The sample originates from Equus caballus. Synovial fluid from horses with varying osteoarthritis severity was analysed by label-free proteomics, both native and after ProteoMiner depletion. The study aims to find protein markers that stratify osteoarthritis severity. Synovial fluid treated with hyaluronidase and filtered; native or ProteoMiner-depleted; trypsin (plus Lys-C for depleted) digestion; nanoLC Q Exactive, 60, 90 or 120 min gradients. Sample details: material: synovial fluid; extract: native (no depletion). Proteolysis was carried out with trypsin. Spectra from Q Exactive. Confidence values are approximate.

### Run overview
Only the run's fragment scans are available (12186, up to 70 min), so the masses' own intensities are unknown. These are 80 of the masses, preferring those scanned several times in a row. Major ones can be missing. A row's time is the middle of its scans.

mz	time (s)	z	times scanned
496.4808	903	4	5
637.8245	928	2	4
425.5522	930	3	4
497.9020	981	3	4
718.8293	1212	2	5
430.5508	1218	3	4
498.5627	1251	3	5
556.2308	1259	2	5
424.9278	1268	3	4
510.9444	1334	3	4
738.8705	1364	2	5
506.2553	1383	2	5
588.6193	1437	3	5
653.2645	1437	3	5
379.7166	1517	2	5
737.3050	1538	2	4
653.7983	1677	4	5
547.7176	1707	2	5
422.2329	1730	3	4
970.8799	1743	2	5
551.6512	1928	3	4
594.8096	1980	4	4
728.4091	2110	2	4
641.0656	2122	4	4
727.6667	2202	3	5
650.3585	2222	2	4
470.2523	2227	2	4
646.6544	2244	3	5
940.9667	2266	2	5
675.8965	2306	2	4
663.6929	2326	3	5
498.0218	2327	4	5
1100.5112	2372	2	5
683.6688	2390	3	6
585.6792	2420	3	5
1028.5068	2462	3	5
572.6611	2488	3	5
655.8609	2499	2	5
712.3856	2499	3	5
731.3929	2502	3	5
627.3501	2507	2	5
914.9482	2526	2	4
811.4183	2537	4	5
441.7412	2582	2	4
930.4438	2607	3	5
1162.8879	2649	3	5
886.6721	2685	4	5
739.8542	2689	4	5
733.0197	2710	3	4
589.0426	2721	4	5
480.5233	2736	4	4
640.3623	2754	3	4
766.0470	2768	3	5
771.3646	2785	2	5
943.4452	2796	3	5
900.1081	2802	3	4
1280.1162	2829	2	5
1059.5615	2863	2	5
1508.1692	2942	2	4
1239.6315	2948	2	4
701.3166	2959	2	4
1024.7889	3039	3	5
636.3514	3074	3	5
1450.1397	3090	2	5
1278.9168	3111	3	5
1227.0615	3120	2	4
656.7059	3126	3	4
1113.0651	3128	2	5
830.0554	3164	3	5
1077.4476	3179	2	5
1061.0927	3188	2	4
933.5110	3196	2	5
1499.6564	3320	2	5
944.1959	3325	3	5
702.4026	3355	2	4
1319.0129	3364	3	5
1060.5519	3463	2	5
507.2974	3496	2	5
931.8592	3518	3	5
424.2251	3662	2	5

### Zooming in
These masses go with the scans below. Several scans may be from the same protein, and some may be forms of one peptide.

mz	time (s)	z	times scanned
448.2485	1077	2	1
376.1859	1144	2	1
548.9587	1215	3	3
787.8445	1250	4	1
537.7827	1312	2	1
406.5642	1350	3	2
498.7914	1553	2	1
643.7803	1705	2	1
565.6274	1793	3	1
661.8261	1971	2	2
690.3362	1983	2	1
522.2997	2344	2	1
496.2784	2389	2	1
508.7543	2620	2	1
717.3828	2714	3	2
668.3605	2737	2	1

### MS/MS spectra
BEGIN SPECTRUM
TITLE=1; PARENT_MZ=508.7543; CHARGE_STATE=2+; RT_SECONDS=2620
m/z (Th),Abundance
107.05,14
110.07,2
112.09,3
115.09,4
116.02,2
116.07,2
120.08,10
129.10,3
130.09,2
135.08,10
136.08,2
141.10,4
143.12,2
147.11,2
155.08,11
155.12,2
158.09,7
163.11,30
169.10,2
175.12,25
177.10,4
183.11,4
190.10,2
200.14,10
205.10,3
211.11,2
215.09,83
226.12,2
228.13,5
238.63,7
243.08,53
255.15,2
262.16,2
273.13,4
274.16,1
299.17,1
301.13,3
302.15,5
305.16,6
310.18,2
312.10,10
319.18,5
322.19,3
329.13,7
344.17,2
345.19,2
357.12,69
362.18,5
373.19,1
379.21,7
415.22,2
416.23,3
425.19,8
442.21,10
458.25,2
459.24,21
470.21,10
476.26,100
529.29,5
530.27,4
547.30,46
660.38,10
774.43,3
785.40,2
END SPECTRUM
Plausible peptides:
  C(pyrocam)VNLAPGFR	0.75
From: Thrombospondin-4 (THBS4, F7E0P3), if the peptide is right
Peak labels:
| m/z | ion |
|---|---|
| 175.12 | y1 |
| 322.19 | y2 |
| 379.21 | y3 |
| 476.26 | y4 |
| 238.63 | y4(2+) |
| 547.30 | y5 |
| 274.16 | y5(2+) |
| 660.38 | y6 |
| 774.43 | y7 |
| 243.08 | b2 |
| 357.12 | b3 |
| 470.21 | b4 |
| 158.09 | y1-NH3 |
| 305.16 | y2-NH3 |
| 362.18 | y3-NH3 |
| 458.25 | y4-H2O |
| 459.24 | y4-NH3 |
| 530.27 | y5-NH3 |
| 116.02 | a1 |
| 215.09 | a2 |
| 329.13 | a3 |
| 442.21 | a4 |
| 141.10 | internal AP-CO |
| 155.08 | internal PG |
| 169.10 | internal AP |
| 177.10 | internal GF-CO |
| 200.14 | internal NL-CO |
| 205.10 | internal GF |
| 226.12 | internal APG |
| 228.13 | internal NL |
| 299.17 | internal NLA |
| 302.15 | internal PGF |
| 373.19 | internal APGF |
| 112.09 | immonium R-NH3 |
| 120.08 | immonium F |

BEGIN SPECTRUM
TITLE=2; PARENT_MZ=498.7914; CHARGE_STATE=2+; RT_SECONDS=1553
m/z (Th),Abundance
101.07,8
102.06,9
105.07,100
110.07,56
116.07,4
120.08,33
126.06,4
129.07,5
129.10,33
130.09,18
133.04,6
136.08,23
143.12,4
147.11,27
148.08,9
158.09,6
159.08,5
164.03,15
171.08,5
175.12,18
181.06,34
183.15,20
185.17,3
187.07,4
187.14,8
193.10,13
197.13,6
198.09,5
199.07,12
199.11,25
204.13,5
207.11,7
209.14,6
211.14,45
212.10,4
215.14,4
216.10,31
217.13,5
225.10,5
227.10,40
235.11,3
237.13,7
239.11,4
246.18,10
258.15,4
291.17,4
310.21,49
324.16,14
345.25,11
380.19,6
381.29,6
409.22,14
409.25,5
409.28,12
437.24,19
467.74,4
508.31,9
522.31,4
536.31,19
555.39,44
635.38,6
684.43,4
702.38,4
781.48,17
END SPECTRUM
Plausible peptides:
  SQPEPLVVK	0.99
From: Methanethiol oxidase (SELENBP1, F7CI32)
Peak labels:
| m/z | ion |
|---|---|
| 147.11 | y1 |
| 246.18 | y2 |
| 345.25 | y3 |
| 555.39 | y5 |
| 684.43 | y6 |
| 781.48 | y7 |
| 216.10 | b2 |
| 129.10 | y1-H2O |
| 130.09 | y1-NH3 |
| 198.09 | b2-H2O |
| 199.07 | b2-NH3 |
| 101.07 | immonium Q |
| 102.06 | immonium E |

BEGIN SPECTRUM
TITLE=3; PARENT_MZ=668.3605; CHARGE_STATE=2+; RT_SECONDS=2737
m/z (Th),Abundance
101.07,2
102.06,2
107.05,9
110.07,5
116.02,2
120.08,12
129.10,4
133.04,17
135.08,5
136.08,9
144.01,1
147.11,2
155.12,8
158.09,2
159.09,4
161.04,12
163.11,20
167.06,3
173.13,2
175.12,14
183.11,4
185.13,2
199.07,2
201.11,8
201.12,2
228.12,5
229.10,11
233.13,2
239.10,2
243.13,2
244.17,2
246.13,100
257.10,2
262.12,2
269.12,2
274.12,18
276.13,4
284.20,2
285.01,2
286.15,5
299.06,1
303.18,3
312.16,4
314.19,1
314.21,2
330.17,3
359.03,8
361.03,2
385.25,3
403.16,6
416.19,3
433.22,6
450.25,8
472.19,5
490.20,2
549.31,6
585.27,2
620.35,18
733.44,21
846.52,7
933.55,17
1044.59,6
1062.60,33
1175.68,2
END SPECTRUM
Plausible peptides:
  C(cam)IESLIAVFQR	0.99
From: Protein S100 (S100A11, F7BND9)
Peak labels:
| m/z | ion |
|---|---|
| 175.12 | y1 |
| 303.18 | y2 |
| 450.25 | y3 |
| 549.31 | y4 |
| 620.35 | y5 |
| 733.44 | y6 |
| 846.52 | y7 |
| 933.55 | y8 |
| 1062.60 | y9 |
| 1175.68 | y10 |
| 274.12 | b2 |
| 403.16 | b3 |
| 490.20 | b4 |
| 158.09 | y1-NH3 |
| 286.15 | y2-NH3 |
| 433.22 | y3-NH3 |
| 1044.59 | y9-H2O |
| 472.19 | b4-H2O |
| 585.27 | b5-H2O |
| 133.04 | a1 |
| 246.13 | a2 |
| 173.13 | internal SL-CO |
| 183.11 | internal SL-H2O |
| 185.13 | internal IA |
| 201.12 | internal SL |
| 243.13 | internal IE |
| 276.13 | internal FQ |
| 284.20 | internal IAV |
| 312.16 | internal IES-H2O |
| 314.21 | internal SLI |
| 330.17 | internal IES |
| 385.25 | internal SLIA |
| 101.07 | immonium Q |
| 102.06 | immonium E |
| 120.08 | immonium F |

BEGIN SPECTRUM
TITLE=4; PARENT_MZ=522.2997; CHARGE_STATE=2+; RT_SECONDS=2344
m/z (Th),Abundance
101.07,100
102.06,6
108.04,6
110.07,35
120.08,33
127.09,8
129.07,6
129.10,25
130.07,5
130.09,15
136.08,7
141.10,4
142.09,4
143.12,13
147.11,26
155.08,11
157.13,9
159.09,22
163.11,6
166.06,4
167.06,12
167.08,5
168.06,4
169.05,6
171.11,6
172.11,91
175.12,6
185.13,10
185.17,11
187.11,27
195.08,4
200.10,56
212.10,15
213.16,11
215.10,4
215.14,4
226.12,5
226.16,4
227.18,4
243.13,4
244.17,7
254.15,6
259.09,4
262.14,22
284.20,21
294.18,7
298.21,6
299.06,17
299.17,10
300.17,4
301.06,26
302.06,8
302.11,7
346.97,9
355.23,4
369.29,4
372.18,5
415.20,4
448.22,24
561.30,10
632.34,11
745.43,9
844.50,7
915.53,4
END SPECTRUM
Plausible peptides:
  (cam)-AAVLALWDK	0.85
From: Hemoglobin subunit beta (HBB, P02062) (or a close relative)
Peak labels:
| m/z | ion |
|---|---|
| 147.11 | y1 |
| 262.14 | y2 |
| 448.22 | y3 |
| 561.30 | y4 |
| 632.34 | y5 |
| 745.43 | y6 |
| 844.50 | y7 |
| 915.53 | y8 |
| 129.07 | b1 |
| 200.10 | b2 |
| 299.17 | b3 |
| 129.10 | y1-H2O |
| 130.09 | y1-NH3 |
| 101.07 | a1 |
| 172.11 | a2 |
| 143.12 | internal AV-CO |
| 157.13 | internal LA-CO |
| 171.11 | internal AV |
| 185.13 | internal LA |
| 185.17 | internal VL-CO |
| 213.16 | internal VL |
| 284.20 | internal AVL |
| 298.21 | internal LAL |
| 300.17 | internal LW |
| 302.11 | internal WD |
| 355.23 | internal AVLA |
| 415.20 | internal LWD |
| 159.09 | immonium W |

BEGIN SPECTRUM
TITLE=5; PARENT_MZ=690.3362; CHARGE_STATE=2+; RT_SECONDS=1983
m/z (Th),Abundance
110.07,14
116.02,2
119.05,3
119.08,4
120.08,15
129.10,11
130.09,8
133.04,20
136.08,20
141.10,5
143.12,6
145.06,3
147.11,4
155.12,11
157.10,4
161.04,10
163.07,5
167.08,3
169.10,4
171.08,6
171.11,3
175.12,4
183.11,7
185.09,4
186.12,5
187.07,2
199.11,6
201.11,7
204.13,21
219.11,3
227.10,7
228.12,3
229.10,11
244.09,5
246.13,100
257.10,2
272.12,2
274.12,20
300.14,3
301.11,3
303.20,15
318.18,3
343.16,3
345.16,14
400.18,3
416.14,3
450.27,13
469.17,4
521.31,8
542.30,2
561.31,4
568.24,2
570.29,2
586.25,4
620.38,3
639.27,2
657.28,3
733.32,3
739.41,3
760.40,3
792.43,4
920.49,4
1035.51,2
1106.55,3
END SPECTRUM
Plausible peptides: no reliable match

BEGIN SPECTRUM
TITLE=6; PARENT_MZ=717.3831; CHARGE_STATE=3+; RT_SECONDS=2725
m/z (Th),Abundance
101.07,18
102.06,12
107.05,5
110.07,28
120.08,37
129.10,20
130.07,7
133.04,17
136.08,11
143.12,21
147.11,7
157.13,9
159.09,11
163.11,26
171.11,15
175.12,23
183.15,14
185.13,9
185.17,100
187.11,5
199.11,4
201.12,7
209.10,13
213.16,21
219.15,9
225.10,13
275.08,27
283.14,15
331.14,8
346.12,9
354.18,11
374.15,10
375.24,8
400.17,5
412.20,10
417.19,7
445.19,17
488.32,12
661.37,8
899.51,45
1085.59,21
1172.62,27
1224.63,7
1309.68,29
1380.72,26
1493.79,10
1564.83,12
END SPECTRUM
Plausible peptides:
  IVGGC(cam)VAIAHSWPWQISLR	0.99
From: Plasminogen (PLG, A0A9L0SQ87)
Peak labels:
| m/z | ion |
|---|---|
| 175.12 | y1 |
| 375.24 | y3 |
| 488.32 | y4 |
| 899.51 | y7 |
| 1085.59 | y8 |
| 1172.62 | y9 |
| 1309.68 | y10 |
| 1380.72 | y11 |
| 1493.79 | y12 |
| 1564.83 | y13 |
| 213.16 | b2 |
| 185.17 | a2 |
| 143.12 | internal VA-CO |
| 157.13 | internal AI-CO |
| 171.11 | internal VA |
| 185.13 | internal AI |
| 201.12 | internal IS |
| 209.10 | internal AH |
| 225.10 | internal HS |
| 275.08 | internal GGC(cam) |
| 331.14 | internal C(cam)VA |
| 374.15 | internal VGGC(cam) |
| 412.20 | internal PWQ |
| 101.07 | immonium Q |
| 110.07 | immonium H |
| 133.04 | immonium C(cam) |
| 159.09 | immonium W |

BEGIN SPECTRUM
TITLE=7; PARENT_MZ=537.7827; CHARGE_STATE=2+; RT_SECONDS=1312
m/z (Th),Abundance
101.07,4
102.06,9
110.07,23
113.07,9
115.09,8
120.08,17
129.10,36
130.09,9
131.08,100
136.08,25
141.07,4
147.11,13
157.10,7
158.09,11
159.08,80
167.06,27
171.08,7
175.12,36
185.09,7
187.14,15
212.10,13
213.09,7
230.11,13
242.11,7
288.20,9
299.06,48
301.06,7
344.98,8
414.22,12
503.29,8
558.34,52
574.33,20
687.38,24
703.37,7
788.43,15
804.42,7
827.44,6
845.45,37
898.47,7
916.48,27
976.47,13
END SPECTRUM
Plausible peptides:
  SAAGTEGNVLR	0.99
From: Complement component C7 (C7, A0A9L0TLN0)
Peak labels:
| m/z | ion |
|---|---|
| 175.12 | y1 |
| 288.20 | y2 |
| 558.34 | y5 |
| 687.38 | y6 |
| 788.43 | y7 |
| 845.45 | y8 |
| 916.48 | y9 |
| 159.08 | b2 |
| 230.11 | b3 |
| 158.09 | y1-NH3 |
| 827.44 | y8-H2O |
| 414.22 | y8-H2O(2+) |
| 898.47 | y9-H2O |
| 141.07 | b2-H2O |
| 212.10 | b3-H2O |
| 131.08 | a2 |
| 102.06 | immonium E |

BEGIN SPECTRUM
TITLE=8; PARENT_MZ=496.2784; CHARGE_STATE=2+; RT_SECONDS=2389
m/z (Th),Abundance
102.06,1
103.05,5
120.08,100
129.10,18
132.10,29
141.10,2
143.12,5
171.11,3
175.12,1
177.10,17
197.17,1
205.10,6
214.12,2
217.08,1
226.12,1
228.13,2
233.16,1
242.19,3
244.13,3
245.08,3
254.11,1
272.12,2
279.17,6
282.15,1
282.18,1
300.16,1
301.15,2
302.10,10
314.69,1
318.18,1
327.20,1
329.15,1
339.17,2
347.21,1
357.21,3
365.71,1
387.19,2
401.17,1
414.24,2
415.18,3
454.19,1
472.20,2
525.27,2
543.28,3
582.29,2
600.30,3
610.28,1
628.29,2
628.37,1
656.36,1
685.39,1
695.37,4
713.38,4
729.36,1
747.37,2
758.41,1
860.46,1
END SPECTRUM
Plausible peptides:
  LKDEGLGFL	0.98
From: Complement factor B (CFB, A0A3Q2IDD2)
Peak labels:
| m/z | ion |
|---|---|
| 132.10 | y1 |
| 279.17 | y2 |
| 242.19 | b2 |
| 357.21 | b3 |
| 543.28 | b5 |
| 656.36 | b6 |
| 713.38 | b7 |
| 860.46 | b8 |
| 318.18 | y3-H2O |
| 525.27 | b5-H2O |
| 695.37 | b7-H2O |
| 628.37 | a6 |
| 685.39 | a7 |
| 143.12 | internal GL-CO |
| 171.11 | internal GL |
| 177.10 | internal GF-CO |
| 205.10 | internal GF |
| 217.08 | internal DE-CO |
| 228.13 | internal GLG |
| 244.13 | internal KD |
| 245.08 | internal DE |
| 282.15 | internal EGL-H2O |
| 300.16 | internal EGL |
| 302.10 | internal DEG |
| 415.18 | internal DEGL |
| 102.06 | immonium E |
| 120.08 | immonium F |

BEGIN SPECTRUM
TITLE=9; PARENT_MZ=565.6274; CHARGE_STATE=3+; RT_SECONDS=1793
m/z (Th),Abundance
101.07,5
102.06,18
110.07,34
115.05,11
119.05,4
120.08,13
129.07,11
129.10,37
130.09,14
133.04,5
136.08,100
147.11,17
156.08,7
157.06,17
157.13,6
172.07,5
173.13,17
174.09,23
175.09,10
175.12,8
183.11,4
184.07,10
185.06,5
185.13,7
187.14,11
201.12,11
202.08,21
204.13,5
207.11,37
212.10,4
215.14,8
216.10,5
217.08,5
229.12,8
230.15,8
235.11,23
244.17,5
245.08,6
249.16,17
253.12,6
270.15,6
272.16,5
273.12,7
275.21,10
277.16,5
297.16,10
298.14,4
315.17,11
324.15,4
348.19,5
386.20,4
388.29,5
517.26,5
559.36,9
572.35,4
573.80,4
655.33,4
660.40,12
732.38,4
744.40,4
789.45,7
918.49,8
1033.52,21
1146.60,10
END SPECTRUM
Plausible peptides:
  NSIAYLDEETGNLKK	0.99
From: Collagen type I alpha 2 chain (COL1A2, F6RTI8)
Peak labels:
| m/z | ion |
|---|---|
| 147.11 | y1 |
| 275.21 | y2 |
| 388.29 | y3 |
| 559.36 | y5 |
| 660.40 | y6 |
| 789.45 | y7 |
| 918.49 | y8 |
| 1033.52 | y9 |
| 517.26 | y9(2+) |
| 1146.60 | y10 |
| 573.80 | y10(2+) |
| 655.33 | y11(2+) |
| 202.08 | b2 |
| 315.17 | b3 |
| 386.20 | b4 |
| 129.10 | y1-H2O |
| 130.09 | y1-NH3 |
| 184.07 | b2-H2O |
| 185.06 | b2-NH3 |
| 297.16 | b3-H2O |
| 298.14 | b3-NH3 |
| 174.09 | a2 |
| 157.13 | internal IA-CO |
| 172.07 | internal GN |
| 173.13 | internal SI-CO |
| 183.11 | internal SI-H2O |
| 185.13 | internal IA |
| 201.12 | internal SI |
| 207.11 | internal AY-CO |
| 217.08 | internal DE-CO |
| 229.12 | internal LD |
| 235.11 | internal AY |
| 245.08 | internal DE |
| 249.16 | internal YL-CO |
| 272.16 | internal SIA |
| 273.12 | internal TGN |
| 277.16 | internal YL |
| 348.19 | internal IAY |
| 102.06 | immonium E |
| 136.08 | immonium Y |

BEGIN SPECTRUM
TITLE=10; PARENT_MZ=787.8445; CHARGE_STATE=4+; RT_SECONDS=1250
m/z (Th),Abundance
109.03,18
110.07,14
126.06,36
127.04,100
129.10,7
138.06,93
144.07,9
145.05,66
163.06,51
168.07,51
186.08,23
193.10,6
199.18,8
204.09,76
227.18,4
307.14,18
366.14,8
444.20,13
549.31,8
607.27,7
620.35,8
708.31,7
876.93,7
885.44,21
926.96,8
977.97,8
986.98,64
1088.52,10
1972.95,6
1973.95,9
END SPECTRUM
Plausible peptides:
  LLANHASQN(HexNAc2Hex6)ITYHC(cam)K	0.90
From: Collagen type I alpha 2 chain (COL1A2, F6RTI8)
Peak labels:
| m/z | ion |
|---|---|
| 307.14 | y2 |
| 444.20 | y3 |
| 607.27 | y4 |
| 708.31 | y5 |
| 227.18 | b2 |
| 549.31 | b5 |
| 620.35 | b6 |
| 129.10 | y1-H2O |
| 199.18 | a2 |
| 138.06 | oxonium HexNAc fragment |
| 144.07 | oxonium HexNAc fragment |
| 168.07 | oxonium HexNAc-2H2O |
| 186.08 | oxonium HexNAc-H2O |
| 204.09 | oxonium HexNAc |
| 366.14 | oxonium HexHexNAc |
| 885.44 | Y0(2+) |
| 986.98 | Y1(2+) |
| 1088.52 | Y2(2+) |
| 1972.95 | Y1 |
| 110.07 | immonium H |
| 1973.95 | Y1+i |

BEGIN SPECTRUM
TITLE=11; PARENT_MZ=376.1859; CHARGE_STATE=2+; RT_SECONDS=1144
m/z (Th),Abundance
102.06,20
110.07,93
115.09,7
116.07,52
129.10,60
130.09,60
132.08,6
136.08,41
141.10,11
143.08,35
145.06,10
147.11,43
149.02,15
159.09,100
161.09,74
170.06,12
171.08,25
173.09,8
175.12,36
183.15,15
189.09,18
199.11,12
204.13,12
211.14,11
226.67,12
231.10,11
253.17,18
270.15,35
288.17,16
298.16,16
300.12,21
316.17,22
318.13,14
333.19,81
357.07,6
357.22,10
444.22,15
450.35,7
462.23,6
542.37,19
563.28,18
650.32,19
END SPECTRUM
Plausible peptides:
  TPAYDGK	0.95
From: Metallophosphoesterase 1 (MPPE1, A0A9L0RFP3)
Peak labels:
| m/z | ion |
|---|---|
| 147.11 | y1 |
| 204.13 | y2 |
| 650.32 | y6 |
| 199.11 | b2 |
| 270.15 | b3 |
| 129.10 | y1-H2O |
| 130.09 | y1-NH3 |
| 136.08 | immonium Y |

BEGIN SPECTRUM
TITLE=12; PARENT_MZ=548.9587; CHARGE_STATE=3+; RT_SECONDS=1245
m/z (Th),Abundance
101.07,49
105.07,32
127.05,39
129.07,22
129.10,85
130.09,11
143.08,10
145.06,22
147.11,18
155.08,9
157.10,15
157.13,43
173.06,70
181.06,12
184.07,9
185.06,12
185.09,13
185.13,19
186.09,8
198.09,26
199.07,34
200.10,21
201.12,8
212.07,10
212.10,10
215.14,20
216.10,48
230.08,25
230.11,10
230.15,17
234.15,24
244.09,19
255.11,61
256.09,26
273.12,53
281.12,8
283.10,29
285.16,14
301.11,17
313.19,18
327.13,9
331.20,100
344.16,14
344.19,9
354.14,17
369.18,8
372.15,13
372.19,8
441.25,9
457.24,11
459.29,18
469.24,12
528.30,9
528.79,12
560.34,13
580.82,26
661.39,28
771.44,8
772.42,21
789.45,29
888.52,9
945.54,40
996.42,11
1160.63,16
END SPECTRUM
Plausible peptides:
  GN(deam)GAAISQGVQTTKPSK	0.98
From: a variant or close relative of Immmunoglobulin lambda light chain variable region (IGL, A0A0A1E981)
Peak labels:
| m/z | ion |
|---|---|
| 147.11 | y1 |
| 234.15 | y2 |
| 331.20 | y3 |
| 459.29 | y4 |
| 230.15 | y4(2+) |
| 560.34 | y5 |
| 661.39 | y6 |
| 789.45 | y7 |
| 888.52 | y8 |
| 945.54 | y9 |
| 1160.63 | y11 |
| 580.82 | y11(2+) |
| 173.06 | b2 |
| 230.08 | b3 |
| 301.11 | b4 |
| 372.15 | b5 |
| 129.10 | y1-H2O |
| 130.09 | y1-NH3 |
| 313.19 | y3-H2O |
| 157.10 | y3-H2O(2+) |
| 771.44 | y7-H2O |
| 772.42 | y7-NH3 |
| 528.30 | y10-H2O(2+) |
| 528.79 | y10-NH3(2+) |
| 212.07 | b3-H2O |
| 283.10 | b4-H2O |
| 354.14 | b5-H2O |
| 145.06 | a2 |
| 273.12 | a4 |
| 344.16 | a5 |
| 129.07 | internal GA |
| 143.08 | internal AA |
| 157.13 | internal AI-CO |
| 185.09 | internal PS |
| 185.13 | internal AI |
| 186.09 | internal QG |
| 198.09 | internal SQ-H2O |
| 200.10 | internal GAA |
| 201.12 | internal IS |
| 212.10 | internal QT-H2O |
| 216.10 | internal SQ |
| 230.11 | internal QT |
| 244.09 | internal N(deam)GA |
| 285.16 | internal QGV |
| 372.19 | internal SQGV |
| 101.07 | immonium Q |

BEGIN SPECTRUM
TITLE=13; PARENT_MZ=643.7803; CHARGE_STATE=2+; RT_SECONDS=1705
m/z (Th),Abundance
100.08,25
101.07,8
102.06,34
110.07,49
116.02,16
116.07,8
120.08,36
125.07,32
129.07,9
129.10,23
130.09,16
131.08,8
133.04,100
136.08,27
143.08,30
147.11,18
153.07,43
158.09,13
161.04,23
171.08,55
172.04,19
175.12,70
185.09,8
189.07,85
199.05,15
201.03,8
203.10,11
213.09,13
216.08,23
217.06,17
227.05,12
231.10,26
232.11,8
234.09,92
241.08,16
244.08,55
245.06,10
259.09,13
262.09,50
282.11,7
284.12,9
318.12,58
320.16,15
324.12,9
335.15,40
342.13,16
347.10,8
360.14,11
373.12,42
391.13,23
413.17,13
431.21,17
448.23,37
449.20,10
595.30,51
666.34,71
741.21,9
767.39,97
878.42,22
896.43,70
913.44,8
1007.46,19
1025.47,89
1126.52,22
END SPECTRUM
Plausible peptides:
  C(cam)TEETAFIC(cam)R	0.99
From: Plasminogen (PLG, A0A9L0SQ87)
Peak labels:
| m/z | ion |
|---|---|
| 175.12 | y1 |
| 335.15 | y2 |
| 448.23 | y3 |
| 595.30 | y4 |
| 666.34 | y5 |
| 767.39 | y6 |
| 896.43 | y7 |
| 1025.47 | y8 |
| 1126.52 | y9 |
| 262.09 | b2 |
| 391.13 | b3 |
| 158.09 | y1-NH3 |
| 318.12 | y2-NH3 |
| 431.21 | y3-NH3 |
| 878.42 | y7-H2O |
| 1007.46 | y8-H2O |
| 244.08 | b2-H2O |
| 373.12 | b3-H2O |
| 133.04 | a1 |
| 234.09 | a2 |
| 203.10 | internal TE-CO |
| 213.09 | internal TE-H2O |
| 231.10 | internal TE |
| 241.08 | internal EE-H2O |
| 259.09 | internal EE |
| 320.16 | internal TAF |
| 342.13 | internal TEE-H2O |
| 360.14 | internal TEE |
| 449.20 | internal ETAF |
| 102.06 | immonium E |
| 120.08 | immonium F |

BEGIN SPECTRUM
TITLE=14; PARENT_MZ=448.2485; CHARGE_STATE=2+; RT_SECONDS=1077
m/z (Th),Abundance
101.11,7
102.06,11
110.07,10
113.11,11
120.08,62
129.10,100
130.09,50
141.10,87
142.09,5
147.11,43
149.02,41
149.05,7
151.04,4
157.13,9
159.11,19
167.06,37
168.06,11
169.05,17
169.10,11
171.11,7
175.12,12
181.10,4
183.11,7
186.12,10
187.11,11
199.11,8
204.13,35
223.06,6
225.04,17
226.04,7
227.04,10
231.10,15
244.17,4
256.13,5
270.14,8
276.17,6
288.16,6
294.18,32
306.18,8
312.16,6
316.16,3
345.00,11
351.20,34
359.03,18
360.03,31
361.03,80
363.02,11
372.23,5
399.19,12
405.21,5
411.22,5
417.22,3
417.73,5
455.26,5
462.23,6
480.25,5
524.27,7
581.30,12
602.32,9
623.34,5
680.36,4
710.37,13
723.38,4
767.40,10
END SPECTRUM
Plausible peptides:
  (cam)-KSVTEFK	0.40
  K(cam)SVTEFK	0.30
The fragments leave the site open.
From: Serotransferrin (TF, P27425), if the peptide is right
Peak labels, assuming the first:
| m/z | ion |
|---|---|
| 147.11 | y1 |
| 294.18 | y2 |
| 524.27 | y4 |
| 623.34 | y5 |
| 710.37 | y6 |
| 186.12 | b1 |
| 372.23 | b3 |
| 602.32 | b5 |
| 129.10 | y1-H2O |
| 130.09 | y1-NH3 |
| 276.17 | y2-H2O |
| 405.21 | y3-H2O |
| 256.13 | b2-NH3 |
| 455.26 | b4-H2O |
| 270.14 | internal SVT-H2O |
| 288.16 | internal SVT |
| 101.11 | immonium K |
| 102.06 | immonium E |
| 120.08 | immonium F |

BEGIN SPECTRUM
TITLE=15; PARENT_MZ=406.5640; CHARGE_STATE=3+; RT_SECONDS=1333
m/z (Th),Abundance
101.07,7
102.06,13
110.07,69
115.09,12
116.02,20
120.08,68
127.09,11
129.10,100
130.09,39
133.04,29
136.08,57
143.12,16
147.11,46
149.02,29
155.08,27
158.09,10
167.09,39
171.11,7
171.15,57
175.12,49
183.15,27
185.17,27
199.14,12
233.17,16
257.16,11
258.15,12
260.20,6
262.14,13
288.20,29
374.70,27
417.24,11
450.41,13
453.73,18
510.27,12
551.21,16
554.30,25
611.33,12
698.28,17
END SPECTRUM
Plausible peptides:
  VVLGTH(cam)HELR	0.55
  VVLGTHH(cam)ELR	0.20
The fragments leave the site open.
From: Plasminogen (PLG, A0A9L0SQ87), if the peptide is right
Peak labels, assuming the first:
| m/z | ion |
|---|---|
| 175.12 | y1 |
| 288.20 | y2 |
| 417.24 | y3 |
| 554.30 | y4 |
| 374.70 | y5(2+) |
| 453.73 | y7(2+) |
| 510.27 | y8(2+) |
| 199.14 | b2 |
| 158.09 | y1-NH3 |
| 171.15 | a2 |
| 102.06 | immonium E |
| 110.07 | immonium H |

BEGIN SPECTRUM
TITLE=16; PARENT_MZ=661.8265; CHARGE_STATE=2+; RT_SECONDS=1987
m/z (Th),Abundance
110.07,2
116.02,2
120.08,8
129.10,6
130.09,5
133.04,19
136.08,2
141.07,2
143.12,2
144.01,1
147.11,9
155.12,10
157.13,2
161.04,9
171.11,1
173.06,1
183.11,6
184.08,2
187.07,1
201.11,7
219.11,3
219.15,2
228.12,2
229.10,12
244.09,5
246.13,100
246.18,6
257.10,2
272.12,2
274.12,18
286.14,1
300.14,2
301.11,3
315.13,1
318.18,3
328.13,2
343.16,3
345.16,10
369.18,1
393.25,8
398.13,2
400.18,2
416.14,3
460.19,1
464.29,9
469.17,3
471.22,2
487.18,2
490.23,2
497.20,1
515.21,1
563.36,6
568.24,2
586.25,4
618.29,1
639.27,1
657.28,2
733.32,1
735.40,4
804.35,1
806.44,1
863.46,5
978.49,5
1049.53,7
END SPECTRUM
Plausible peptides:
  C(cam)LADGAGDVAFVK	0.99
From: Serotransferrin (TF, P27425)
Peak labels:
| m/z | ion |
|---|---|
| 147.11 | y1 |
| 246.18 | y2 |
| 393.25 | y3 |
| 464.29 | y4 |
| 563.36 | y5 |
| 735.40 | y7 |
| 806.44 | y8 |
| 863.46 | y9 |
| 978.49 | y10 |
| 1049.53 | y11 |
| 274.12 | b2 |
| 345.16 | b3 |
| 460.19 | b4 |
| 129.10 | y1-H2O |
| 130.09 | y1-NH3 |
| 133.04 | a1 |
| 246.13 | a2 |
| 143.12 | internal VA-CO |
| 171.11 | internal VA |
| 173.06 | internal DG |
| 187.07 | internal AD |
| 219.11 | internal AF |
| 244.09 | internal ADG |
| 272.12 | internal GDV |
| 286.14 | internal DVA |
| 301.11 | internal DGAG |
| 315.13 | internal ADGA |
| 318.18 | internal VAF |
| 343.16 | internal AGDV |
| 120.08 | immonium F |

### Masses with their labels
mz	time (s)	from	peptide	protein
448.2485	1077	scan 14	(cam)-KSVTEFK (only a guess)	TF, if the peptide is right
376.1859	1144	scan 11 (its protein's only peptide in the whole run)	TPAYDGK	MPPE1 (rests on one peptide)
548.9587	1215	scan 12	GN(deam)GAAISQGVQTTKPSK	a variant or close relative of IGL
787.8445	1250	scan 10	LLANHASQN(HexNAc2Hex6)ITYHC(cam)K	COL1A2
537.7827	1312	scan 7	SAAGTEGNVLR	Complement component C7 (A0A9L0TLN0)
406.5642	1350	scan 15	VVLGTH(cam)HELR (uncertain)	PLG, if the peptide is right
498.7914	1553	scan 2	SQPEPLVVK	SELENBP1
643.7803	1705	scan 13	C(cam)TEETAFIC(cam)R	PLG
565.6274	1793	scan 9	NSIAYLDEETGNLKK	COL1A2
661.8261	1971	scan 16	C(cam)LADGAGDVAFVK	TF
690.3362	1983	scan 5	unknown	-
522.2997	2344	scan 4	(cam)-AAVLALWDK	HBB (or a close relative)
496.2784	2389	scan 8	LKDEGLGFL	CFB
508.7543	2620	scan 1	C(pyrocam)VNLAPGFR (uncertain)	THBS4, if the peptide is right
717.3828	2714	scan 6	IVGGC(cam)VAIAHSWPWQISLR	PLG
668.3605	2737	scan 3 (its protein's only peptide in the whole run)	C(cam)IESLIAVFQR	S100A11 (rests on one peptide)

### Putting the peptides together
- Scans 6 and 13: 2 peptides of Plasminogen (PLG, A0A9L0SQ87). These scans cover residues 120-129 and 649-667 of its 878 residues. Scan 15 may belong here too.
- Scans 9 and 10: 2 peptides of Collagen type I alpha 2 chain (COL1A2, F6RTI8). These scans cover residues 1257-1286 of its 1364 residues.